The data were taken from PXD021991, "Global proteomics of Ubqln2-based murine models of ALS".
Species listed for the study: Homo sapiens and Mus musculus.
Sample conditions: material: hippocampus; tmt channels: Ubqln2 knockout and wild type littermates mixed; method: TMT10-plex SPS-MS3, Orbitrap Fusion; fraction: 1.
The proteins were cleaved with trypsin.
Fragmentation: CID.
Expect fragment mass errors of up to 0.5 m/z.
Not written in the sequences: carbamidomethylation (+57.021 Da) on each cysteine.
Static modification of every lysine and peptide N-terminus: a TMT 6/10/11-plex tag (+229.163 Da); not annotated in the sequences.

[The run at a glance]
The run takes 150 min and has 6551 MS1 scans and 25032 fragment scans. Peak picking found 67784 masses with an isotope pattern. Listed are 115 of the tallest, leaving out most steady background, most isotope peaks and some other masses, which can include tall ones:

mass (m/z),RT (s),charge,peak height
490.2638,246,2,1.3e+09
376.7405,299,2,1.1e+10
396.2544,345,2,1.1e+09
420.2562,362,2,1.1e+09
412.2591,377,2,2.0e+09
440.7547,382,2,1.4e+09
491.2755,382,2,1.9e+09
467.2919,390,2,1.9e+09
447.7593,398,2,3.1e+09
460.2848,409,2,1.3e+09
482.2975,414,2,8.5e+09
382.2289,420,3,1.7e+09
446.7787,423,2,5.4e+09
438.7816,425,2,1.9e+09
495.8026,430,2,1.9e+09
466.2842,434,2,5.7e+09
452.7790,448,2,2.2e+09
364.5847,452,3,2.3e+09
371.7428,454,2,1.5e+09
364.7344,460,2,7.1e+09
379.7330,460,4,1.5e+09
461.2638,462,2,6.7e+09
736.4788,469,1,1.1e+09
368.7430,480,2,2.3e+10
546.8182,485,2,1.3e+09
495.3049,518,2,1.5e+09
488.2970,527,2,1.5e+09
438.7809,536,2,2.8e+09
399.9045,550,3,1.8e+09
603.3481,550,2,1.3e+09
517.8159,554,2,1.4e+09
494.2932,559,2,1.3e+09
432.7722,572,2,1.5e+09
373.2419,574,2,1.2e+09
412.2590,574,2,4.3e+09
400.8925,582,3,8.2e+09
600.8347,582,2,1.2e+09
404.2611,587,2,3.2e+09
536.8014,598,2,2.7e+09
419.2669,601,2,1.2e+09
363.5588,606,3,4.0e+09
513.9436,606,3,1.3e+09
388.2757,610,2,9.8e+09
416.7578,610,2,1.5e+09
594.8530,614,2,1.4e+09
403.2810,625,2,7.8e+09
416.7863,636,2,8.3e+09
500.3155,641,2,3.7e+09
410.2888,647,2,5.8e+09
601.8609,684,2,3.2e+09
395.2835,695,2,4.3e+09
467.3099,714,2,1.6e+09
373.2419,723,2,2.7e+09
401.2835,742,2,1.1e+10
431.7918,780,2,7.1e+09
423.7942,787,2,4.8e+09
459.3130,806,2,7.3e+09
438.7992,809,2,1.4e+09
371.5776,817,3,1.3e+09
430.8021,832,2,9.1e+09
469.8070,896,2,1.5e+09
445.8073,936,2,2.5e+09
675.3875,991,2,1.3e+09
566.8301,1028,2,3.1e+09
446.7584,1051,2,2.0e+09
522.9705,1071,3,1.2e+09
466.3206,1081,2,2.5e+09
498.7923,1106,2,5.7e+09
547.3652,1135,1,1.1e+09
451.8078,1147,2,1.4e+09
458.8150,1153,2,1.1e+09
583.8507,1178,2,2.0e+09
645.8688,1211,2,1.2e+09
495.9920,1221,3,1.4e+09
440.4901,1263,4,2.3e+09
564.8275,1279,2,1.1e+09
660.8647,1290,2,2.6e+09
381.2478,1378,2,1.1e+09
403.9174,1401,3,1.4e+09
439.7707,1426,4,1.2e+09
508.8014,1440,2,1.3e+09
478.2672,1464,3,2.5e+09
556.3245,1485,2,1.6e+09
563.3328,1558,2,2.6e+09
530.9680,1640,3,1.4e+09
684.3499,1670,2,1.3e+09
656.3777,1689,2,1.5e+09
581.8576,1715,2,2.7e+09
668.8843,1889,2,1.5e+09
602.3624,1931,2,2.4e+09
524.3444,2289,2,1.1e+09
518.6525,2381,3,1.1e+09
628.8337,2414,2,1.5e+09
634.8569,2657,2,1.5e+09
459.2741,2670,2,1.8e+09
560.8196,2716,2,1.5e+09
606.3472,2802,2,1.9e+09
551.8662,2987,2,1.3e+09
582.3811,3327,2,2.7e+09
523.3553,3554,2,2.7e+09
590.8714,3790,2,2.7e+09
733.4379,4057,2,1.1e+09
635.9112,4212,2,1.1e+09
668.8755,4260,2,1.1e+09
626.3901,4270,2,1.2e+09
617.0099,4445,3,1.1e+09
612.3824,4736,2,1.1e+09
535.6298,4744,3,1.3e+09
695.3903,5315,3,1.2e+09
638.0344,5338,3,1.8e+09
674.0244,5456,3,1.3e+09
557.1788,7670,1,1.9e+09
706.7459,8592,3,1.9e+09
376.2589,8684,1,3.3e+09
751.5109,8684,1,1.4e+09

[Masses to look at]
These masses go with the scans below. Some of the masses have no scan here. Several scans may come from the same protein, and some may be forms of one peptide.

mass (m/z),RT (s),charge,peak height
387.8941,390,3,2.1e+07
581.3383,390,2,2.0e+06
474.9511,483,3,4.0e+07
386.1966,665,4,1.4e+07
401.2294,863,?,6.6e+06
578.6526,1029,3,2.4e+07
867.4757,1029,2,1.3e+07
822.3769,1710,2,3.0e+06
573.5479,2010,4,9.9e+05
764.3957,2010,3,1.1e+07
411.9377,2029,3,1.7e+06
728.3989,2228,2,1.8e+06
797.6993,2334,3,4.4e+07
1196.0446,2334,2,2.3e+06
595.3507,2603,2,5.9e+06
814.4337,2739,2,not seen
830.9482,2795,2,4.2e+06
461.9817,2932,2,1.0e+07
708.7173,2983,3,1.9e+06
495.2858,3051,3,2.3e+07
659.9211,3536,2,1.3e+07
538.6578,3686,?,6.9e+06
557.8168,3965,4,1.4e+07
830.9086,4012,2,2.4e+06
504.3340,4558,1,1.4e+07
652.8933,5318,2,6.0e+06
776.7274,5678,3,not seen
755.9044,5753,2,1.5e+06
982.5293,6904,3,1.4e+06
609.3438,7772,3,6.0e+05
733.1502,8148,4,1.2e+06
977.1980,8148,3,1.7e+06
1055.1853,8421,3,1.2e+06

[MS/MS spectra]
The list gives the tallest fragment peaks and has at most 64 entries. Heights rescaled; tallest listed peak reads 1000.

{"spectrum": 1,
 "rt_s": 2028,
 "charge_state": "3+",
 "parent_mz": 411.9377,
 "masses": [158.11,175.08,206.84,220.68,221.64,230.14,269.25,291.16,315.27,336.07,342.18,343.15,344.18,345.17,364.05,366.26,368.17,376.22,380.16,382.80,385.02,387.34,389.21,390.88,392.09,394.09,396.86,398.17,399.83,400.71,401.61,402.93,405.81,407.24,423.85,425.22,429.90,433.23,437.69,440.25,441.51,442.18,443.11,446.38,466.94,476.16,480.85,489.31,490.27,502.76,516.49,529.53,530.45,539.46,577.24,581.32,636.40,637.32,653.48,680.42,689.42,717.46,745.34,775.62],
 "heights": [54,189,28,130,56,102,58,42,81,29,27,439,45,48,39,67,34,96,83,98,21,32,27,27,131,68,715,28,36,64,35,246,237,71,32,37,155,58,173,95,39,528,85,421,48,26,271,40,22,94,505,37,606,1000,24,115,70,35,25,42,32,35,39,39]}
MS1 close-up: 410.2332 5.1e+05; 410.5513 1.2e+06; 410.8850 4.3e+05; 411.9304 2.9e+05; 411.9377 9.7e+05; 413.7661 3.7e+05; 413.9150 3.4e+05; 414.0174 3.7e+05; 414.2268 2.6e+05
Ions assigned:
| m/z | ion |
|---|---|
| 175.08 | y1 |
| 345.17 | y3 |
| 442.18 | y4 |
| 446.38 | y8 2+ |
| 343.15 | b1 |
| 440.25 | b2 |
| 220.68 | b2 2+ |
| 636.40 | b4 |
| 396.86 | b5 2+ |
| 480.85 | b7 2+ |
| 530.45 | b8 2+ |
| 581.32 | y5-NH3 |
| 315.27 | a1 |
| 443.11 | y4 isotope |
| 637.32 | b4 isotope |
Candidate sequences:
- LPPVRPAVR, probability 0.99
Protein: Kelch domain-containing protein 3 (Klhdc3, Q8VEM9)

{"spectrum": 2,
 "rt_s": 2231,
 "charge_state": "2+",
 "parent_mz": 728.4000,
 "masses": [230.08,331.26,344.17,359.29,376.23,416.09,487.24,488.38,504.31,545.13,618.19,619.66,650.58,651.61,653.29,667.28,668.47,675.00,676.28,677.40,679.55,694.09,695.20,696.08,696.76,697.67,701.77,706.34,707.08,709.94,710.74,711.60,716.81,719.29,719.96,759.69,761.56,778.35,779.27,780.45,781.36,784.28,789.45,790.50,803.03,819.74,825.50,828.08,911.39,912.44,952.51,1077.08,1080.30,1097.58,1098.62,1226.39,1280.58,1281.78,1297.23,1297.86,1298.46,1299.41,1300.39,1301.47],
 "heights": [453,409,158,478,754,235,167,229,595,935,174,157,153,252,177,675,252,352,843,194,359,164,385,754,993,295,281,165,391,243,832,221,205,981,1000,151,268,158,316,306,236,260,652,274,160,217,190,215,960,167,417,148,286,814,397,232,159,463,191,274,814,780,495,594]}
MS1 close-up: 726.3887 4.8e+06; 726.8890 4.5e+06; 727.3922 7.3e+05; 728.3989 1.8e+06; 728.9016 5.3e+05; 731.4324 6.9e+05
Ions assigned:
| m/z | ion |
|---|---|
| 376.23 | y1 |
| 504.31 | y2 |
| 667.28 | y3 |
| 780.45 | y4 |
| 911.39 | y5 |
| 1097.58 | y7 |
| 359.29 | b1 |
| 416.09 | b2 |
| 545.13 | b3 |
| 676.28 | b4 |
| 789.45 | b5 |
| 952.51 | b6 |
| 1080.30 | b7 |
| 487.24 | y2-NH3 |
| 331.26 | a1 |
| 719.29 | parent-H2O 2+ |
| 668.47 | y3 isotope |
| 677.40 | b4 isotope |
| 790.50 | b5 isotope |
| 912.44 | y5 isotope |
| 1098.62 | y7 isotope |
Candidate sequences:
- EGEMIYQK, probability 0.99
Protein: Docking protein 6 (Dok6, Q2MHE5)

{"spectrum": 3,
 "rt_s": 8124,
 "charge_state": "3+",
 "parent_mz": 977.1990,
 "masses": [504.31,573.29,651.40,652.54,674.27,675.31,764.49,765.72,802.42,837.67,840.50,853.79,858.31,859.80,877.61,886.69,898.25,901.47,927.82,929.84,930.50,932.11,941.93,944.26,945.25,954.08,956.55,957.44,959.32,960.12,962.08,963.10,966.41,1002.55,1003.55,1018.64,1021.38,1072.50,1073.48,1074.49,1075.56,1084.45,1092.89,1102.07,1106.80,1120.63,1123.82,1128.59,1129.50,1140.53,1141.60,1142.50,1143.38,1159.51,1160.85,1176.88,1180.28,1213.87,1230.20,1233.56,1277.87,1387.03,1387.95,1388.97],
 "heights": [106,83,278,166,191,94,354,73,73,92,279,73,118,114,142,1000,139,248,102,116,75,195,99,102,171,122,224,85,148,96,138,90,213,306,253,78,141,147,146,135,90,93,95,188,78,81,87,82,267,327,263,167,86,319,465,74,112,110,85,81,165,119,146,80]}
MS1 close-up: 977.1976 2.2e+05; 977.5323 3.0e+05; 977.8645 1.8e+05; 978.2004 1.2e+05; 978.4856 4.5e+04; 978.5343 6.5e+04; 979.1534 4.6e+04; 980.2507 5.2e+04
Ions assigned:
| m/z | ion |
|---|---|
| 504.31 | y2 |
| 651.40 | y3 |
| 764.49 | y4 |
| 901.47 | y5 |
| 1002.55 | y6 |
| 837.67 | y12 2+ |
| 929.84 | y14 2+ |
| 1128.59 | y18 2+ |
| 573.29 | b3 |
| 674.27 | b4 |
| 858.31 | b6 |
| 1072.50 | b8 |
| 1159.51 | b9 |
| 1140.53 | b19 2+ |
| 1213.87 | b20 2+ |
| 1277.87 | b21 2+ |
| 840.50 | b6-H2O or b14-H2O 2+ |
| 675.31 | b4 isotope |
Candidate sequences:
- LETTPSITSPPENTMVTHLFQK, probability 0.99
Protein: Serine/threonine-protein phosphatase 6 regulatory subunit 2 (Ppp6r2, Q8R3Q2)

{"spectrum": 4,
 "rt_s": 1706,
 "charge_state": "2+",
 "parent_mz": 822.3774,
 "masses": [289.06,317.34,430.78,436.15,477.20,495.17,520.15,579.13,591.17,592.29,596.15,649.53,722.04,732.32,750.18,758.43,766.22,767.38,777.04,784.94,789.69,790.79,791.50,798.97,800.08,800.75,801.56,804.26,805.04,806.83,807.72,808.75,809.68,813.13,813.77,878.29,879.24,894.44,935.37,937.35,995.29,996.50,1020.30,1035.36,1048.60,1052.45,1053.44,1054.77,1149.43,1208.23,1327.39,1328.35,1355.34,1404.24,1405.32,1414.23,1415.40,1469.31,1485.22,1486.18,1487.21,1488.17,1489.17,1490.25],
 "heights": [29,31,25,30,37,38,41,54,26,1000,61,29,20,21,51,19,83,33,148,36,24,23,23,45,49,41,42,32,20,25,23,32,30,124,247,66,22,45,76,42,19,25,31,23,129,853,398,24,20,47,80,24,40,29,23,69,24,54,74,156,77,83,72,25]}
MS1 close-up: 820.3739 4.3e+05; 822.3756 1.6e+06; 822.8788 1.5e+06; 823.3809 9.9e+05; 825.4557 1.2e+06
Ions assigned:
| m/z | ion |
|---|---|
| 436.15 | y4 |
| 596.15 | y5 |
| 766.22 | y7 |
| 894.44 | y8 |
| 995.29 | y9 |
| 1052.45 | y10 |
| 477.20 | b2 |
| 592.29 | b3 |
| 750.18 | b5 |
| 878.29 | b6 |
| 935.37 | b7 |
| 1048.60 | b8 |
| 1355.34 | b10 |
| 579.13 | y5-NH3 |
| 1035.36 | y10-NH3 |
| 1149.43 | y11-H2O |
| 732.32 | b5-H2O |
| 813.13 | parent-H2O 2+ |
| 767.38 | y7 isotope |
| 879.24 | b6 isotope |
| 1053.44 | y10 isotope |
Candidate sequences:
- SCDGTQGICFGGR, probability 0.99
Protein: Disintegrin and metalloproteinase domain-containing protein 22 (Adam22, Q9R1V6)

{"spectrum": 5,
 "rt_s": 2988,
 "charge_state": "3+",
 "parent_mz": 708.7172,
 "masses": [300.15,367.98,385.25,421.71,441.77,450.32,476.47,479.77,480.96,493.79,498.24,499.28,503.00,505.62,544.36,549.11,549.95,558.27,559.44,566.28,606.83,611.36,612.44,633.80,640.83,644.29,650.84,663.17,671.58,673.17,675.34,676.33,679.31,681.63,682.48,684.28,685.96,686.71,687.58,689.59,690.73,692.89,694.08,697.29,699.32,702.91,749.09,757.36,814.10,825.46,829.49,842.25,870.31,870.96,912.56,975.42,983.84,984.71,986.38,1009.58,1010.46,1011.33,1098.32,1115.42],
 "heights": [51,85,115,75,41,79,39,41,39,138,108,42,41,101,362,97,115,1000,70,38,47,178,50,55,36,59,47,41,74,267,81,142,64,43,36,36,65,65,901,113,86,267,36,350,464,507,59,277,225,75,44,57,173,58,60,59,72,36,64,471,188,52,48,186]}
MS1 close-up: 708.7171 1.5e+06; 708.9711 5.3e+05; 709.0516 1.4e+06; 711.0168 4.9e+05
Ions assigned:
| m/z | ion |
|---|---|
| 385.25 | y3 |
| 498.24 | y4 |
| 611.36 | y5 |
| 825.46 | y7 |
| 912.56 | y8 |
| 1009.58 | y9 |
| 505.62 | y9 2+ |
| 699.32 | y13 2+ |
| 421.71 | b6 2+ |
| 450.32 | b7 2+ |
| 986.38 | b8 |
| 493.79 | b8 2+ |
| 1115.42 | b9 |
| 558.27 | b9 2+ |
| 606.83 | b10 2+ |
| 757.36 | b13 2+ |
| 814.10 | b14 2+ |
| 975.42 | b17 2+ |
| 870.31 | b15 2+ or y17 2+ |
| 702.91 | parent-H2O 3+ |
| 499.28 | y4 isotope |
| 612.44 | y5 isotope |
| 1010.46 | y9 isotope |
Candidate sequences:
- RGGNNNGSEPSDVIIPLR, probability 0.98
Protein: Ephrin-B2 (Efnb2, P52800)

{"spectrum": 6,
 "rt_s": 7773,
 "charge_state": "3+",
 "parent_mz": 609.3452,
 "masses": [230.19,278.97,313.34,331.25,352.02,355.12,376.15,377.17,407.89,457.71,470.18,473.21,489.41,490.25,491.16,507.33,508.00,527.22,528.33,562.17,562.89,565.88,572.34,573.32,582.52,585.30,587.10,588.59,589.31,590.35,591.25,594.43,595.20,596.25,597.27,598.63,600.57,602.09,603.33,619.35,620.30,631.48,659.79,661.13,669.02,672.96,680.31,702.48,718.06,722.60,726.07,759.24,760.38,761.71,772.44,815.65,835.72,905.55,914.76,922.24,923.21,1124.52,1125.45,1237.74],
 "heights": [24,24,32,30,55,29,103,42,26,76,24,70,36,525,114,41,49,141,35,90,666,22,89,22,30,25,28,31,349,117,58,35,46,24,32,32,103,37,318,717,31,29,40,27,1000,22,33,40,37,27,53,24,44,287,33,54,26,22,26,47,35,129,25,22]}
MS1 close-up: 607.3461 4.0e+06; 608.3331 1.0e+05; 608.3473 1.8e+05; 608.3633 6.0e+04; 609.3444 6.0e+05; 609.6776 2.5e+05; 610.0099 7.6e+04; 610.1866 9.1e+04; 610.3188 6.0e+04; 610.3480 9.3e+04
Ions assigned:
| m/z | ion |
|---|---|
| 376.15 | y1 |
| 490.25 | y2 |
| 589.31 | y3 |
| 702.48 | y4 |
| 527.22 | b7 2+ |
| 1124.52 | b8 |
| 562.89 | b8 2+ |
| 619.35 | b9 2+ |
| 669.02 | b10 2+ |
| 473.21 | y2-NH3 |
| 572.34 | y3-NH3 |
| 659.79 | b10-H2O 2+ |
| 603.33 | parent-H2O 3+ |
| 491.16 | y2 isotope |
| 573.32 | y3-NH3 isotope |
| 590.35 | y3 isotope |
| 1125.45 | b8 isotope |
Candidate sequences:
- N[Deamidated]LVDSYMAIVNK, probability 0.80
Protein: Dynamin-1 (Dnm1, P39053) (or a close relative), if the peptide is right

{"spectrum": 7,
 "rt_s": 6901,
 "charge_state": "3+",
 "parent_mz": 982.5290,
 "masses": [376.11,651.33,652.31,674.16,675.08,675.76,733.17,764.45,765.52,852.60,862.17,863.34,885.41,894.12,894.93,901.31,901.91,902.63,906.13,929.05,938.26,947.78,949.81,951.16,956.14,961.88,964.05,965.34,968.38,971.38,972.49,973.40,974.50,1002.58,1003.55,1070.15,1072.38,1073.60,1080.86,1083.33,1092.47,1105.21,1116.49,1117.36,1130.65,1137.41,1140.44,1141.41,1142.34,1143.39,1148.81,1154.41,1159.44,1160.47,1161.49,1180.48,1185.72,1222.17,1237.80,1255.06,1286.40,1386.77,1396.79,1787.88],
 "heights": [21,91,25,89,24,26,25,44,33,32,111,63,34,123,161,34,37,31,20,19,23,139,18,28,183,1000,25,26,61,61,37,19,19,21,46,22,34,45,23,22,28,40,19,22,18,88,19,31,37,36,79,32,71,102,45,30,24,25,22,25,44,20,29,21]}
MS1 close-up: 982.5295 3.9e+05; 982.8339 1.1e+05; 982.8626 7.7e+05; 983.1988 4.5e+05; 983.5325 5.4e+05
Relative to scan 3, the neutral mass is about 15.99 Da heavier. Recurring here: that scan's b4, b8, b9, y3, y4, y5 and y6.
Ions assigned:
| m/z | ion |
|---|---|
| 376.11 | y1 |
| 651.33 | y3 |
| 764.45 | y4 |
| 901.31 | y5 |
| 1002.58 | y6 |
| 894.12 | y13 2+ |
| 1237.80 | y20 2+ |
| 674.16 | b4 |
| 971.38 | b7 |
| 1072.38 | b8 |
| 1159.44 | b9 |
| 652.31 | y3 isotope |
| 675.08 | b4 isotope |
Candidate sequences:
- LETTPSITSPPENTM[Oxidation]VTHLFQK, probability 0.90
Protein: Serine/threonine-protein phosphatase 6 regulatory subunit 2 (Ppp6r2, Q8R3Q2)

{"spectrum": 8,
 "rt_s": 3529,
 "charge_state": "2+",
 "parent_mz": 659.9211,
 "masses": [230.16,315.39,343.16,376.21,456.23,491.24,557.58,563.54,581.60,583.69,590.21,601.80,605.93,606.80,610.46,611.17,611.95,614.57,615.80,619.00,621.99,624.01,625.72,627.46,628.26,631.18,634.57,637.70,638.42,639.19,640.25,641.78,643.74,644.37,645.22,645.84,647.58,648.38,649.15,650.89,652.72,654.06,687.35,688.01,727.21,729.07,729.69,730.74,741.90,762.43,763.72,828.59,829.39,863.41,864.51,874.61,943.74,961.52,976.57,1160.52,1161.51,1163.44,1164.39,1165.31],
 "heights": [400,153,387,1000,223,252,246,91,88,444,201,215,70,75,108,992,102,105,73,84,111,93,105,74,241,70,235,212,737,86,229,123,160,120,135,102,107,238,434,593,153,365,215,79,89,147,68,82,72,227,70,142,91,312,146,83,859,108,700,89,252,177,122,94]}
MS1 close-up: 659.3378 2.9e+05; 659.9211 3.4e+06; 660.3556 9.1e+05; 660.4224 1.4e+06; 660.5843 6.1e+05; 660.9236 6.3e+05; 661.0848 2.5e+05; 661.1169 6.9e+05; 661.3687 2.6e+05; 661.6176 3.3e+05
Ions assigned:
| m/z | ion |
|---|---|
| 376.21 | y1 |
| 491.24 | y2 |
| 590.21 | y3 |
| 762.43 | y5 |
| 863.41 | y6 |
| 976.57 | y7 |
| 343.16 | b1 |
| 456.23 | b2 |
| 828.59 | b6 |
| 644.37 | y4-NH3 |
| 650.89 | parent-H2O 2+ |
| 864.51 | y6 isotope |
Candidate sequences:
- IITTAVDK, probability 0.98
Protein: Uridine-cytidine kinase-like 1 (Uckl1, Q91YL3)

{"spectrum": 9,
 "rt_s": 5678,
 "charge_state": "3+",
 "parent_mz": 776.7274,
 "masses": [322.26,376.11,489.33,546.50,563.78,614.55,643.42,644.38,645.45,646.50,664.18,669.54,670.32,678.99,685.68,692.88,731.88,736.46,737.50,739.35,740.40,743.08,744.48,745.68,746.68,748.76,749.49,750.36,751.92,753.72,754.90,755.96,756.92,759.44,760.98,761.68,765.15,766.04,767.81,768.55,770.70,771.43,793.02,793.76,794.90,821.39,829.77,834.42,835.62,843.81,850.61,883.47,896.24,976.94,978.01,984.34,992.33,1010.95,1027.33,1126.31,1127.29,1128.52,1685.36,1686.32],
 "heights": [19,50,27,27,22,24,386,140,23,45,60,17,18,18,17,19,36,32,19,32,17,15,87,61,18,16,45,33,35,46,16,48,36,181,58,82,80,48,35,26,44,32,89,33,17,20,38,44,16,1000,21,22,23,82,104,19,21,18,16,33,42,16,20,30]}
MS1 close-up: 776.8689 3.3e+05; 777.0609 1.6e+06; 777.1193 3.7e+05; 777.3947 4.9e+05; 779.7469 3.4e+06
Ions assigned:
| m/z | ion |
|---|---|
| 489.33 | y2 |
| 546.50 | y3 |
| 643.42 | y4 |
| 744.48 | y5 |
| 1126.31 | b7 |
| 614.55 | b8 2+ |
| 736.46 | b10 2+ |
| 793.02 | b11 2+ |
| 843.81 | b12 2+ |
| 976.94 | b15 2+ |
| 834.42 | b12-H2O 2+ |
| 644.38 | y4 isotope |
Candidate sequences:
- SCNCEFVTEDLTPGLK, probability 0.90
Protein: Potassium voltage-gated channel subfamily KQT member 2 (Kcnq2, Q9Z351)

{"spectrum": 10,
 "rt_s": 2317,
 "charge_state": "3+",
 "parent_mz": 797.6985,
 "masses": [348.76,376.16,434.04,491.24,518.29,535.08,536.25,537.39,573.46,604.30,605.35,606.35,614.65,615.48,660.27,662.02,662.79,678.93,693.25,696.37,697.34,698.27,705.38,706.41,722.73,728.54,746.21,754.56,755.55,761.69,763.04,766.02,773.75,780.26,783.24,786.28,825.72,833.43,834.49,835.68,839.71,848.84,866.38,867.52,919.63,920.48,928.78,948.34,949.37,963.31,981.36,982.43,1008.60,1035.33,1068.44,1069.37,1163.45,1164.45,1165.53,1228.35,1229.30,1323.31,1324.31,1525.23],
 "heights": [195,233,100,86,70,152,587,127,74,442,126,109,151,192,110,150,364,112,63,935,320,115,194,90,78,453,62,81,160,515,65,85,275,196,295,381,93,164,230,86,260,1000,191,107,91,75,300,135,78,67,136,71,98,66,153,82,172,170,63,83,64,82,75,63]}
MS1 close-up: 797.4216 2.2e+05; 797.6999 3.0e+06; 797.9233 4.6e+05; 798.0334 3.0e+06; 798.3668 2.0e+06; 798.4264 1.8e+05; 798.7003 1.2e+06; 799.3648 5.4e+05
Ions assigned:
| m/z | ion |
|---|---|
| 376.16 | y1 |
| 536.25 | y2 |
| 696.37 | y3 |
| 348.76 | y3 2+ |
| 866.38 | y5 |
| 981.36 | y6 |
| 1068.44 | y7 |
| 1228.35 | y8 |
| 614.65 | y8 2+ |
| 678.93 | y9 2+ |
| 722.73 | y10 2+ |
| 780.26 | y11 2+ |
| 491.24 | b2 |
| 604.30 | b3 |
| 705.38 | b4 |
| 833.43 | b5 |
| 948.34 | b6 |
| 1035.33 | b7 |
| 1163.45 | b8 |
| 662.79 | b9 2+ |
| 848.84 | b13 2+ |
| 928.78 | b14 2+ |
| 1008.60 | b15 2+ |
| 963.31 | y6-H2O |
| 573.46 | b8-H2O 2+ |
| 537.39 | y2 isotope |
| 605.35 | b3 isotope |
| 697.34 | y3 isotope |
| 706.41 | b4 isotope |
| 867.52 | y5 isotope |
| 949.37 | b6 isotope |
| 982.43 | y6 isotope |
| 1069.37 | y7 isotope |
| 1229.30 | y8 isotope |
Candidate sequences:
- CTLTQDSQCSDGLCCK, probability 0.99
Protein: Disintegrin and metalloproteinase domain-containing protein 22 (Adam22, Q9R1V6)

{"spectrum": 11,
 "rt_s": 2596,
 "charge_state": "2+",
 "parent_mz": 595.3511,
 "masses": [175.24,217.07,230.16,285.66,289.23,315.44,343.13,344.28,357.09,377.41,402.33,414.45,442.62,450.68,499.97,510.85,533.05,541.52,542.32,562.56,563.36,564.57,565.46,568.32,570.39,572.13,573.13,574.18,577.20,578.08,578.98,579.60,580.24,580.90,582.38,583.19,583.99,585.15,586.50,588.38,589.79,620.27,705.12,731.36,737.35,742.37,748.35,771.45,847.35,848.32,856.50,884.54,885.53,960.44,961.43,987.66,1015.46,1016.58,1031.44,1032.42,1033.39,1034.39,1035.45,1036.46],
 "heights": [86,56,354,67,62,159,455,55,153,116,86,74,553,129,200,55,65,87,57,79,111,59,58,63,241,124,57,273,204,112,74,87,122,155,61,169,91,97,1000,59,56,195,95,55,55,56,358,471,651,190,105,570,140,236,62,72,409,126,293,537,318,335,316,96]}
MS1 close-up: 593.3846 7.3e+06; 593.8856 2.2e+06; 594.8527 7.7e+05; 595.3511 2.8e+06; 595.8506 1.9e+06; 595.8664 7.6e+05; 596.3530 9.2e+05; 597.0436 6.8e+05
Ions assigned:
| m/z | ion |
|---|---|
| 175.24 | y1 |
| 620.27 | y5 |
| 748.35 | y6 |
| 847.35 | y7 |
| 343.13 | b1 |
| 570.39 | b3 |
| 771.45 | b5 |
| 884.54 | b6 |
| 1015.46 | b7 |
| 289.23 | y2-NH3 |
| 731.36 | y6-NH3 |
| 414.45 | a2 |
| 856.50 | a6 |
| 987.66 | a7 |
| 586.50 | parent-H2O 2+ |
| 848.32 | y7 isotope |
| 885.53 | b6 isotope |
| 1016.58 | b7 isotope |
Candidate sequences:
- LVQSNLMR, probability 0.99
Protein: Conserved oligomeric Golgi complex subunit 4 (Cog4, Q8R1U1)

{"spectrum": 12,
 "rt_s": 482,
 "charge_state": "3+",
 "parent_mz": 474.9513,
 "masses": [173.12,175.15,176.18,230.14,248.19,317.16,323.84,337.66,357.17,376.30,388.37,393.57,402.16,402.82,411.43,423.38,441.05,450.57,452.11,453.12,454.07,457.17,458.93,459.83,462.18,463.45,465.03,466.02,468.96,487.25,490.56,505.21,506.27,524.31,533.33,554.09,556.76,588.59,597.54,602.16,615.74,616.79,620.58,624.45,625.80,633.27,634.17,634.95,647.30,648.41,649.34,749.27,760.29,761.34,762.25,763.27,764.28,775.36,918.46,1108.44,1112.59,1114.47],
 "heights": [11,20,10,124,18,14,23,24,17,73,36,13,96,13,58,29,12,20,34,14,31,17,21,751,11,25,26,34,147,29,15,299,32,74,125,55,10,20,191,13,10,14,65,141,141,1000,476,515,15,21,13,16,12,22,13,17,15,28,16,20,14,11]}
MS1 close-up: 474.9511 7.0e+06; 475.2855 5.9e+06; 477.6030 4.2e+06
Ions assigned:
| m/z | ion |
|---|---|
| 376.30 | y1 |
| 505.21 | y2 |
| 775.36 | y4 |
| 388.37 | y4 2+ |
| 554.09 | y7 2+ |
| 648.41 | b4 |
| 459.83 | b6 2+ |
| 524.31 | b7 2+ |
| 487.25 | y2-H2O |
| 468.96 | parent-H2O 3+ |
| 506.27 | y2 isotope |
Candidate sequences:
- SFLANREK, probability 0.50
Protein: Sperm-associated antigen 1 (Spag1, Q80ZX8), if the peptide is right

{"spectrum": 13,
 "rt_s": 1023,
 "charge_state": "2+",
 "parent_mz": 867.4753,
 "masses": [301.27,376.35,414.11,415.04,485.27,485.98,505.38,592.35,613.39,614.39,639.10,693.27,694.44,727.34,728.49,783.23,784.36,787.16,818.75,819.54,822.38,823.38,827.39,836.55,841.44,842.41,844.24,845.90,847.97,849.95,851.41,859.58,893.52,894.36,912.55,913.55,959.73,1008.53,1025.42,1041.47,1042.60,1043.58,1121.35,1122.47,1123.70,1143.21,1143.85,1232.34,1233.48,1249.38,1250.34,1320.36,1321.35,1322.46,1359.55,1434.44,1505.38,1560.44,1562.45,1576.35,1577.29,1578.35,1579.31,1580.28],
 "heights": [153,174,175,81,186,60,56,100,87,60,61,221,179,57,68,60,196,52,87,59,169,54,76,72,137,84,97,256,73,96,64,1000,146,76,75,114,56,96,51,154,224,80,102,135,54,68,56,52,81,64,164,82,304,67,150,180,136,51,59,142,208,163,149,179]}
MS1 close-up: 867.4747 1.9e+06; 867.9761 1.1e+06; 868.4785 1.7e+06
Ions assigned:
| m/z | ion |
|---|---|
| 376.35 | y1 |
| 505.38 | y2 |
| 592.35 | y3 |
| 693.27 | y4 |
| 822.38 | y5 |
| 893.52 | y6 |
| 1121.35 | y8 |
| 1249.38 | y9 |
| 301.27 | b1 |
| 414.11 | b2 |
| 485.27 | b3 |
| 613.39 | b4 |
| 727.34 | b5 |
| 841.44 | b6 |
| 912.55 | b7 |
| 1041.47 | b8 |
| 842.41 | b6 isotope |
Candidate sequences:
- ALAQNNAETSEK, probability 0.99
Protein: Rap1 GTPase-GDP dissociation stimulator 1 (Rap1gds1, E9Q912)

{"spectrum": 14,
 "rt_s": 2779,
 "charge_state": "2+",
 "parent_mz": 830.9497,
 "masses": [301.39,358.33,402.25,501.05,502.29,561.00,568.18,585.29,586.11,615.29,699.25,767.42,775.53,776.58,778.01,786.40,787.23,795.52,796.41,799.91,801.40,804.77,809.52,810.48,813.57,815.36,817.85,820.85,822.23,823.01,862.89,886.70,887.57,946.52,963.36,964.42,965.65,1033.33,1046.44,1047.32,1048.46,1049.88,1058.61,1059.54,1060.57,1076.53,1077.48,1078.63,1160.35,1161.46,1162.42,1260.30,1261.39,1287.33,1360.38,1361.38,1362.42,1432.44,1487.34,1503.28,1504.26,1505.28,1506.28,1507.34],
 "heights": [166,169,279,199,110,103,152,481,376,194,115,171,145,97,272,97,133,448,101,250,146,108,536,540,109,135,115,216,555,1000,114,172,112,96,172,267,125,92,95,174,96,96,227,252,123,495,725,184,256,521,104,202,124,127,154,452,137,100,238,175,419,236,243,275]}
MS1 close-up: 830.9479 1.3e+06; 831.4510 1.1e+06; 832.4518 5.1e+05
Ions assigned:
| m/z | ion |
|---|---|
| 585.29 | y5 |
| 1046.44 | y9 |
| 402.25 | b2 |
| 615.29 | b4 |
| 963.36 | b7 |
| 1076.53 | b8 |
| 946.52 | b7-NH3 |
| 1058.61 | b8-H2O |
| 1059.54 | b8-NH3 |
| 822.23 | parent-H2O 2+ |
| 1060.57 | b8-NH3 isotope |
Candidate sequences:
- ATVNCSTIPIAER, probability 0.99
Protein: Nuclear pore complex protein Nup88 (Nup88, Q8CEC0)

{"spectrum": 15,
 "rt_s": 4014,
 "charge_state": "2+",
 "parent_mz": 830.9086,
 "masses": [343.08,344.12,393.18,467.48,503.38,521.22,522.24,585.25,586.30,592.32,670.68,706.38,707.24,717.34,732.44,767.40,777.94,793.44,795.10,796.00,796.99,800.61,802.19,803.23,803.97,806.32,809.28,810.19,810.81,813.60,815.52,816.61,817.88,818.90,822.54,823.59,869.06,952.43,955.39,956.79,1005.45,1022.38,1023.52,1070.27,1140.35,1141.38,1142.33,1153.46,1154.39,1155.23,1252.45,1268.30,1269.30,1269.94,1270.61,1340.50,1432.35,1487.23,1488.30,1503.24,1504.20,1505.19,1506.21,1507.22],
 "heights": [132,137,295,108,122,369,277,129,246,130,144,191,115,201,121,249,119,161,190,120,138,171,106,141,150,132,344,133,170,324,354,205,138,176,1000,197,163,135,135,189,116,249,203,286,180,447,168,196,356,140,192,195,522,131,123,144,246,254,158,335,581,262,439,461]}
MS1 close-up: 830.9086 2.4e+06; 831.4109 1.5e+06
Ions assigned:
| m/z | ion |
|---|---|
| 955.39 | y8 |
| 1140.35 | y10 |
| 1268.30 | y11 |
| 393.18 | b1 |
| 521.22 | b2 |
| 592.32 | b3 |
| 706.38 | b4 |
| 793.44 | b5 |
| 1022.38 | b8 |
| 1153.46 | b9 |
| 1005.45 | b8-NH3 |
| 707.24 | b4 isotope |
| 1023.52 | b8 isotope |
Candidate sequences:
- YQANSGTAMWFR, probability 0.99
Protein: Protein HID1 (Hid1, Q8R1F6)

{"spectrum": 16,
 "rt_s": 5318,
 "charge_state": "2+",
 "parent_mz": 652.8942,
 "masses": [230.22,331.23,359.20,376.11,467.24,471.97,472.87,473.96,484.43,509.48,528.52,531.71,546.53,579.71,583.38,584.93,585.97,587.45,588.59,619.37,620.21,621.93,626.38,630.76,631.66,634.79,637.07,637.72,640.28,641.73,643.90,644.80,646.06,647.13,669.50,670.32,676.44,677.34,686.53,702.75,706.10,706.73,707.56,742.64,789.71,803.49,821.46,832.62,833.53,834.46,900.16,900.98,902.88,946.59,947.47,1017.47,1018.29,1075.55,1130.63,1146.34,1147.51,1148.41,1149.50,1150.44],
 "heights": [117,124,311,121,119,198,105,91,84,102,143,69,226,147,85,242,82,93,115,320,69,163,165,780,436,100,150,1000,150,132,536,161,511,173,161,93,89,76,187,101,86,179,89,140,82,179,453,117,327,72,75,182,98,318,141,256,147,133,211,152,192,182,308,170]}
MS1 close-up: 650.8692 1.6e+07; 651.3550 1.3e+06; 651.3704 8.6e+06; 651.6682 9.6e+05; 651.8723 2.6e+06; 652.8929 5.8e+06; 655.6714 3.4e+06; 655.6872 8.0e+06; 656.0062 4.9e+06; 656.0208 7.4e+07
Ions assigned:
| m/z | ion |
|---|---|
| 484.43 | y4 |
| 686.53 | y6 |
| 833.53 | y7 |
| 946.59 | y8 |
| 359.20 | b1 |
| 619.37 | b3 |
| 821.46 | b5 |
| 1017.47 | b7 |
| 1130.63 | b8 |
| 803.49 | b5-H2O |
| 331.23 | a1 |
| 643.90 | parent-H2O 2+ |
| 620.21 | b3 isotope |
| 834.46 | y7 isotope |
| 947.47 | y8 isotope |
| 1018.29 | b7 isotope |
Candidate sequences:
- ELFTTPVLR, probability 0.99
Protein: High affinity immunoglobulin gamma Fc receptor I (Fcgr1, P26151)

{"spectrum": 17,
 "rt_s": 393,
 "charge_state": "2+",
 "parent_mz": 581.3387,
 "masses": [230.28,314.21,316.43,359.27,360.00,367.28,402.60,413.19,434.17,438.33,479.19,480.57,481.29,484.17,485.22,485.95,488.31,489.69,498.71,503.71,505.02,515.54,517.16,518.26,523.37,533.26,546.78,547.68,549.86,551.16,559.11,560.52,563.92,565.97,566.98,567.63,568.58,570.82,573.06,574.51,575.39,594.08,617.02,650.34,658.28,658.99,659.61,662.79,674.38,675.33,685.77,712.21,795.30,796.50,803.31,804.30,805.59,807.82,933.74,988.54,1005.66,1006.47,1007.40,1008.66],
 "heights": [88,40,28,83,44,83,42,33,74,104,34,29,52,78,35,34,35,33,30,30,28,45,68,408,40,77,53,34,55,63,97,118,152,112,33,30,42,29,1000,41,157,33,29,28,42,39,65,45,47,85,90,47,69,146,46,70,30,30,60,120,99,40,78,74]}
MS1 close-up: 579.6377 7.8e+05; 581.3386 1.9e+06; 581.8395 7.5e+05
Ions assigned:
| m/z | ion |
|---|---|
| 359.27 | y3 |
| 488.31 | y4 |
| 658.28 | y6 |
| 367.28 | b1 |
| 575.39 | b3 |
| 674.38 | b4 |
Candidate sequences:
- HHAVEALR, probability 0.90
Protein: Isoform 3 of Elongation factor 1-delta (Eef1d, P57776-3) (or a close relative)

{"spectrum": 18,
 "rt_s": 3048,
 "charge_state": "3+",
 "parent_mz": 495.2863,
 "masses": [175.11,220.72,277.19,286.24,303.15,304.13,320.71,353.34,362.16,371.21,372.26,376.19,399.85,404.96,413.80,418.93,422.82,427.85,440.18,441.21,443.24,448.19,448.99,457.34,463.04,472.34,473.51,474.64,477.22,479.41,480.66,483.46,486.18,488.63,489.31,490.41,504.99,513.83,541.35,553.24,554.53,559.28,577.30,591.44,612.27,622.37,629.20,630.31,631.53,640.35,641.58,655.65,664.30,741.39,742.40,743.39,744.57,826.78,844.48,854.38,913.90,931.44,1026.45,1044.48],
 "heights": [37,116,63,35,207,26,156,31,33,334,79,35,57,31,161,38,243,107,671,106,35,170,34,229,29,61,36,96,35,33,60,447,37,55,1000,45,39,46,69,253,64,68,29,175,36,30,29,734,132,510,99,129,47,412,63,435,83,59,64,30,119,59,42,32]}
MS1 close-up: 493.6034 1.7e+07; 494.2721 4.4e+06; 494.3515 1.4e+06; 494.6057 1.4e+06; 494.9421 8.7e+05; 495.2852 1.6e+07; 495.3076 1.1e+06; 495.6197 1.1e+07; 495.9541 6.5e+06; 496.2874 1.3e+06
Ions assigned:
| m/z | ion |
|---|---|
| 175.11 | y1 |
| 303.15 | y2 |
| 440.18 | y3 |
| 220.72 | y3 2+ |
| 553.24 | y4 |
| 277.19 | y4 2+ |
| 640.35 | y5 |
| 320.71 | y5 2+ |
| 741.39 | y6 |
| 371.21 | y6 2+ |
| 854.38 | y7 |
| 427.85 | y7 2+ |
| 472.34 | b2 |
| 559.28 | b3 |
| 630.31 | b4 |
| 743.39 | b5 |
| 844.48 | b6 |
| 422.82 | b6 2+ |
| 931.44 | b7 |
| 1044.48 | b8 |
| 591.44 | b9 2+ |
| 655.65 | b10 2+ |
| 541.35 | b3-H2O |
| 612.27 | b4-H2O |
| 413.80 | b6-H2O 2+ |
| 457.34 | b7-H2O 2+ |
| 489.31 | parent-H2O 3+ |
| 441.21 | y3 isotope |
| 742.40 | y6 isotope |
| 744.57 | b5 isotope |
Candidate sequences:
- IESALTSLHQR, probability 0.99
Protein: Neuronal pentraxin-1 (Nptx1, Q62443)

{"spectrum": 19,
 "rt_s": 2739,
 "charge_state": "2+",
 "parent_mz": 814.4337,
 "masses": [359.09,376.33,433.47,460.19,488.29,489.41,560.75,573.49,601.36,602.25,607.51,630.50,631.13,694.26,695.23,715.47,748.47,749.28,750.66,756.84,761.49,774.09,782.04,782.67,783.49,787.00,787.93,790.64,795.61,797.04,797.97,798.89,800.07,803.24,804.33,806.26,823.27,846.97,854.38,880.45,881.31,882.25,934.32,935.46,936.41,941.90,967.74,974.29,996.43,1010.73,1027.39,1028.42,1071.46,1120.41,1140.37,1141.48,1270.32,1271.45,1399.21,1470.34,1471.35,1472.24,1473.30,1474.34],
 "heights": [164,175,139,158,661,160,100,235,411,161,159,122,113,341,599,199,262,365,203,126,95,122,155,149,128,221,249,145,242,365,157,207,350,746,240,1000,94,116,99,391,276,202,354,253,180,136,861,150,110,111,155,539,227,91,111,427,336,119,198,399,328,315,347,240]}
Ions assigned:
| m/z | ion |
|---|---|
| 376.33 | y1 |
| 607.51 | y4 |
| 694.26 | y5 |
| 880.45 | y7 |
| 1027.39 | y8 |
| 359.09 | b1 |
| 488.29 | b2 |
| 601.36 | b3 |
| 748.47 | b4 |
| 460.19 | a2 |
| 573.49 | a3 |
| 806.26 | parent-NH3 2+ |
| 489.41 | b2 isotope |
| 602.25 | b3 isotope |
| 881.31 | y7 isotope |
Candidate sequences:
- EELFGESSSGK, probability 0.99
Protein: Syntaxin-binding protein 5 (Stxbp5, Q8K400)

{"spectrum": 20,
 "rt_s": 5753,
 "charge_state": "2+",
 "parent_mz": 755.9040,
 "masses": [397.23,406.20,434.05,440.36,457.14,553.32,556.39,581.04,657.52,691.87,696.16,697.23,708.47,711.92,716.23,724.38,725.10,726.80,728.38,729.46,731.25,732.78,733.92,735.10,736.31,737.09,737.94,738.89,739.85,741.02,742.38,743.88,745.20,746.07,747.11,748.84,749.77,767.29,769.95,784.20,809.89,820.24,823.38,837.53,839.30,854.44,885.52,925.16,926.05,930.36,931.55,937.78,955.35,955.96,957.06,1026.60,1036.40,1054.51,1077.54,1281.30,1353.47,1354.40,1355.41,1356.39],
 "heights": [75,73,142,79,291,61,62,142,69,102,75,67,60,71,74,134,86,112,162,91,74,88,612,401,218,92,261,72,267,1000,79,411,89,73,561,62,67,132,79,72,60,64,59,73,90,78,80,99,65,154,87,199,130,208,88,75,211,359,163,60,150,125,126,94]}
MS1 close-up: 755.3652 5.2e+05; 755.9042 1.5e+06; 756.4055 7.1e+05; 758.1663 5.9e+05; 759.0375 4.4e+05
Ions assigned:
| m/z | ion |
|---|---|
| 457.14 | y5 |
| 556.39 | y6 |
| 930.36 | y9 |
| 1077.54 | y10 |
| 434.05 | b2 |
| 581.04 | b3 |
| 767.29 | b4 |
| 854.44 | b5 |
| 955.35 | b6 |
| 1054.51 | b7 |
| 1036.40 | b7-H2O |
| 406.20 | a2 |
| 553.32 | a3 |
| 747.11 | parent-H2O 2+ |
| 931.55 | y9 isotope |
Candidate sequences:
- GFFWSTVPGAGR, probability 0.99
Protein: Protein HID1 (Hid1, Q8R1F6)

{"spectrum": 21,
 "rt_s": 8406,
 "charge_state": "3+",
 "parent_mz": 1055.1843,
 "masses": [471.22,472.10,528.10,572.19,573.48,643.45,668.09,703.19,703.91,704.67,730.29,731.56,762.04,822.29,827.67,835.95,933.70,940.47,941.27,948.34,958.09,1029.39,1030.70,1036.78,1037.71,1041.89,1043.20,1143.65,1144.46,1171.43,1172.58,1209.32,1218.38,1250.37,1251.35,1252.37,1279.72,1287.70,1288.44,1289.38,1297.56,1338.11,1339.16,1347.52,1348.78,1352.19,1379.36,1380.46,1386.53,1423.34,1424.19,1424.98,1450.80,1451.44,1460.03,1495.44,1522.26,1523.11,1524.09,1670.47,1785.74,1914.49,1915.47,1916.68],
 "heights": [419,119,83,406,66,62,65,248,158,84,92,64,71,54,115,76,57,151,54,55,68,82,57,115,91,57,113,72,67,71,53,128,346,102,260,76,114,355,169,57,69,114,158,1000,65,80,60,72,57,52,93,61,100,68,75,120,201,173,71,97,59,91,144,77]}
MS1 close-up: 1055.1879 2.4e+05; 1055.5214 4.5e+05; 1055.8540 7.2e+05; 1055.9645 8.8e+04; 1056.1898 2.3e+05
Ions assigned:
| m/z | ion |
|---|---|
| 471.22 | y5 |
| 572.19 | y6 |
| 643.45 | y7 |
| 730.29 | y8 |
| 940.47 | y10 |
| 528.10 | y11 2+ |
| 1251.35 | b10 |
| 1347.52 | b24 2+ |
| 1495.44 | b28 2+ |
| 1287.70 | b23-H2O 2+ |
| 1338.11 | b24-H2O 2+ |
| 1386.53 | b25-H2O 2+ |
| 1450.80 | b27-H2O 2+ |
| 1250.37 | y13 or y25-NH3 2+ |
| 1424.19 | y28 2+ or b26 2+ |
| 472.10 | y5 isotope |
| 1252.37 | b10 isotope |
Candidate sequences:
- SESDSAGTTWTAVFDEPVNPLSATPGAAR, probability 0.90
Protein: Serine/threonine-protein phosphatase 6 regulatory subunit 2 (Ppp6r2, Q8R3Q2)

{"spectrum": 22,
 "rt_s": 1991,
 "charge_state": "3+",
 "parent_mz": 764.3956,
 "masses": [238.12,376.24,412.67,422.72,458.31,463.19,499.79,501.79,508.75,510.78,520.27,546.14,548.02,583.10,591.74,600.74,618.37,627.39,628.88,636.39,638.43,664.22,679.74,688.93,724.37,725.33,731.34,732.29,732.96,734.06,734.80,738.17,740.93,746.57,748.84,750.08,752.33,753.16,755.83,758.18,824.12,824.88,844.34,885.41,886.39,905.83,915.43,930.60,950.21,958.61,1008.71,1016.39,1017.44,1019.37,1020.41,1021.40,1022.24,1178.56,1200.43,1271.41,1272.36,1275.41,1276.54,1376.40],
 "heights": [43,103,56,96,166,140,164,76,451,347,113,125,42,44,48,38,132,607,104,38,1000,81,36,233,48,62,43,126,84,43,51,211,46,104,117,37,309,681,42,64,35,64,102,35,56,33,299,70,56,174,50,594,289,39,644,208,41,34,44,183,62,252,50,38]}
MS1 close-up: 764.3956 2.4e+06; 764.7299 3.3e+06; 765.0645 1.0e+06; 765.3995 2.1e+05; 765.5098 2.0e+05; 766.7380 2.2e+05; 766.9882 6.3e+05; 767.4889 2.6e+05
Ions assigned:
| m/z | ion |
|---|---|
| 376.24 | y1 |
| 463.19 | y2 |
| 520.27 | y3 |
| 664.22 | y5 |
| 824.12 | y6 |
| 412.67 | y6 2+ |
| 1020.41 | y8 |
| 510.78 | y8 2+ |
| 546.14 | y9 2+ |
| 1178.56 | y10 |
| 1275.41 | y11 |
| 638.43 | y11 2+ |
| 1376.40 | y12 |
| 688.93 | y12 2+ |
| 724.37 | y13 2+ |
| 844.34 | b7 |
| 422.72 | b7 2+ |
| 915.43 | b8 |
| 1016.39 | b9 |
| 508.75 | b9 2+ |
| 1200.43 | b11 |
| 600.74 | b11 2+ |
| 1271.41 | b12 |
| 636.39 | b12 2+ |
| 886.39 | b17 2+ |
| 958.61 | b19 2+ |
| 679.74 | y12-H2O 2+ |
| 591.74 | b11-H2O 2+ |
| 627.39 | b12-H2O 2+ |
| 725.33 | b14-H2O 2+ |
| 905.83 | b18-H2O 2+ |
| 458.31 | b2 or b8 2+ |
| 1017.44 | b9 isotope |
| 1021.40 | y8 isotope |
| 1272.36 | b12 isotope |
| 1276.54 | y11 isotope |
Candidate sequences:
- VEGSNGAATPSAPVCGSGSK, probability 0.99
Protein: SRC kinase signaling inhibitor 1 (Srcin1, Q9QWI6)

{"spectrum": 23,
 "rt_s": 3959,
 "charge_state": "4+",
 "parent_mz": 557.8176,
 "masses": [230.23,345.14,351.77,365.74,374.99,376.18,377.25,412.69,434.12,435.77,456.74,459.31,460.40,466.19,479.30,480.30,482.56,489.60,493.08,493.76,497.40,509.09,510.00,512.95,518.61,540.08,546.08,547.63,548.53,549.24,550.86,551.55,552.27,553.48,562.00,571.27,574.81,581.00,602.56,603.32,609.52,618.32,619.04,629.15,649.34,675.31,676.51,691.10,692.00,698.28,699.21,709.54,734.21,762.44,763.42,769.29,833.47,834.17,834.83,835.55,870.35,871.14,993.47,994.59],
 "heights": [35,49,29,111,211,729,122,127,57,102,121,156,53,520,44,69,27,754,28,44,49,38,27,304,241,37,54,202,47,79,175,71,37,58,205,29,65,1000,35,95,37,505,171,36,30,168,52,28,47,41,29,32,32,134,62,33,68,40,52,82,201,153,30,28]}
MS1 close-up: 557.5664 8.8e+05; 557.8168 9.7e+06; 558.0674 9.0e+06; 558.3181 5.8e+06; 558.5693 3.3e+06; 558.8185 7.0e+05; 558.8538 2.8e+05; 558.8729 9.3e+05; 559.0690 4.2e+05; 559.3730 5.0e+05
Ions assigned:
| m/z | ion |
|---|---|
| 376.18 | y1 |
| 675.31 | y4 |
| 762.44 | y5 |
| 833.47 | y6 |
| 993.47 | y7 |
| 497.40 | y7 2+ |
| 345.14 | b1 |
| 562.00 | b5 2+ |
| 618.32 | b6 2+ |
| 412.69 | b6 3+ |
| 466.19 | b7 3+ |
| 518.61 | b9 3+ |
| 870.35 | b11 2+ |
| 581.00 | b11 3+ |
| 489.60 | y2 or b8 3+ |
| 377.25 | y1 isotope |
| 676.51 | y4 isotope |
| 763.42 | y5 isotope |
Candidate sequences:
- DKPWHICASDAIK, probability 0.99
Protein: ADP-ribosylation factor-like protein 6 (Arl6, O88848)

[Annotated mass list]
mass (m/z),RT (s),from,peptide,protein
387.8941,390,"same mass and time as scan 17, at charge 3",HHAVEALR,Eef1d (or a close relative)
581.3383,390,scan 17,HHAVEALR,Eef1d (or a close relative)
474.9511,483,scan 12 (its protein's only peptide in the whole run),SFLANREK (uncertain),"Spag1, if the peptide is right (rests on one peptide)"
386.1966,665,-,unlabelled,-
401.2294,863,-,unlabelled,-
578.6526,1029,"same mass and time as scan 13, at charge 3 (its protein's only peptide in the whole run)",ALAQNNAETSEK,Rap1gds1 (rests on one peptide)
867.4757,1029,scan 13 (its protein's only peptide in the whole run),ALAQNNAETSEK,Rap1gds1 (rests on one peptide)
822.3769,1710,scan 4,SCDGTQGICFGGR,Adam22
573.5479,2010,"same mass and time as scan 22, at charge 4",VEGSNGAATPSAPVCGSGSK,Srcin1
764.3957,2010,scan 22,VEGSNGAATPSAPVCGSGSK,Srcin1
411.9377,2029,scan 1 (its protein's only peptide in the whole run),LPPVRPAVR,Klhdc3 (rests on one peptide)
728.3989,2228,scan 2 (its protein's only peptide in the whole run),EGEMIYQK,Dok6 (rests on one peptide)
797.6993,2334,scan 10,CTLTQDSQCSDGLCCK,Adam22
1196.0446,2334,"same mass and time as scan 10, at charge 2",CTLTQDSQCSDGLCCK,Adam22
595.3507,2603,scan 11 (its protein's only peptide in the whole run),LVQSNLMR,Cog4 (rests on one peptide)
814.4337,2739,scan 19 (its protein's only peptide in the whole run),EELFGESSSGK,Stxbp5 (rests on one peptide)
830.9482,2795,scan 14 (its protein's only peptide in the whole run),ATVNCSTIPIAER,Nup88 (rests on one peptide)
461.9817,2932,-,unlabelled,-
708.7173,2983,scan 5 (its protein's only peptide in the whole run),RGGNNNGSEPSDVIIPLR,Efnb2 (rests on one peptide)
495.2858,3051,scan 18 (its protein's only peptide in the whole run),IESALTSLHQR,Nptx1 (rests on one peptide)
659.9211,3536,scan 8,IITTAVDK,Uckl1
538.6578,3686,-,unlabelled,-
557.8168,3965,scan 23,DKPWHICASDAIK,Arl6
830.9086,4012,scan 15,YQANSGTAMWFR,Hid1
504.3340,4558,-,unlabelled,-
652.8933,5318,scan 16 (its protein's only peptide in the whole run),ELFTTPVLR,Fcgr1 (rests on one peptide)
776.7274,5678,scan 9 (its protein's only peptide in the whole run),SCNCEFVTEDLTPGLK,Kcnq2 (rests on one peptide)
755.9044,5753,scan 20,GFFWSTVPGAGR,Hid1
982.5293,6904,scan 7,LETTPSITSPPENTM[Oxidation]VTHLFQK,Ppp6r2
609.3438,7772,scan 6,N[Deamidated]LVDSYMAIVNK (uncertain),"Dnm1 (or a close relative), if the peptide is right"
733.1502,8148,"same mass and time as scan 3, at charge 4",LETTPSITSPPENTMVTHLFQK,Ppp6r2
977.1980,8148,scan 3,LETTPSITSPPENTMVTHLFQK,Ppp6r2
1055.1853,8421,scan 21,SESDSAGTTWTAVFDEPVNPLSATPGAAR,Ppp6r2

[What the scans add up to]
- Scans 3, 7 and 21: 2 peptides of Serine/threonine-protein phosphatase 6 regulatory subunit 2 (Ppp6r2, Q8R3Q2). These scans cover residues 430-451 and 679-707 of its 923 residues.
- Scans 4 and 10: 2 peptides of Disintegrin and metalloproteinase domain-containing protein 22 (Adam22, Q9R1V6). These scans cover residues 475-490 and 532-544 of its 904 residues.
- Scans 15 and 20: 2 peptides of Protein HID1 (Hid1, Q8R1F6). These scans cover residues 116-127 and 747-758 of its 788 residues.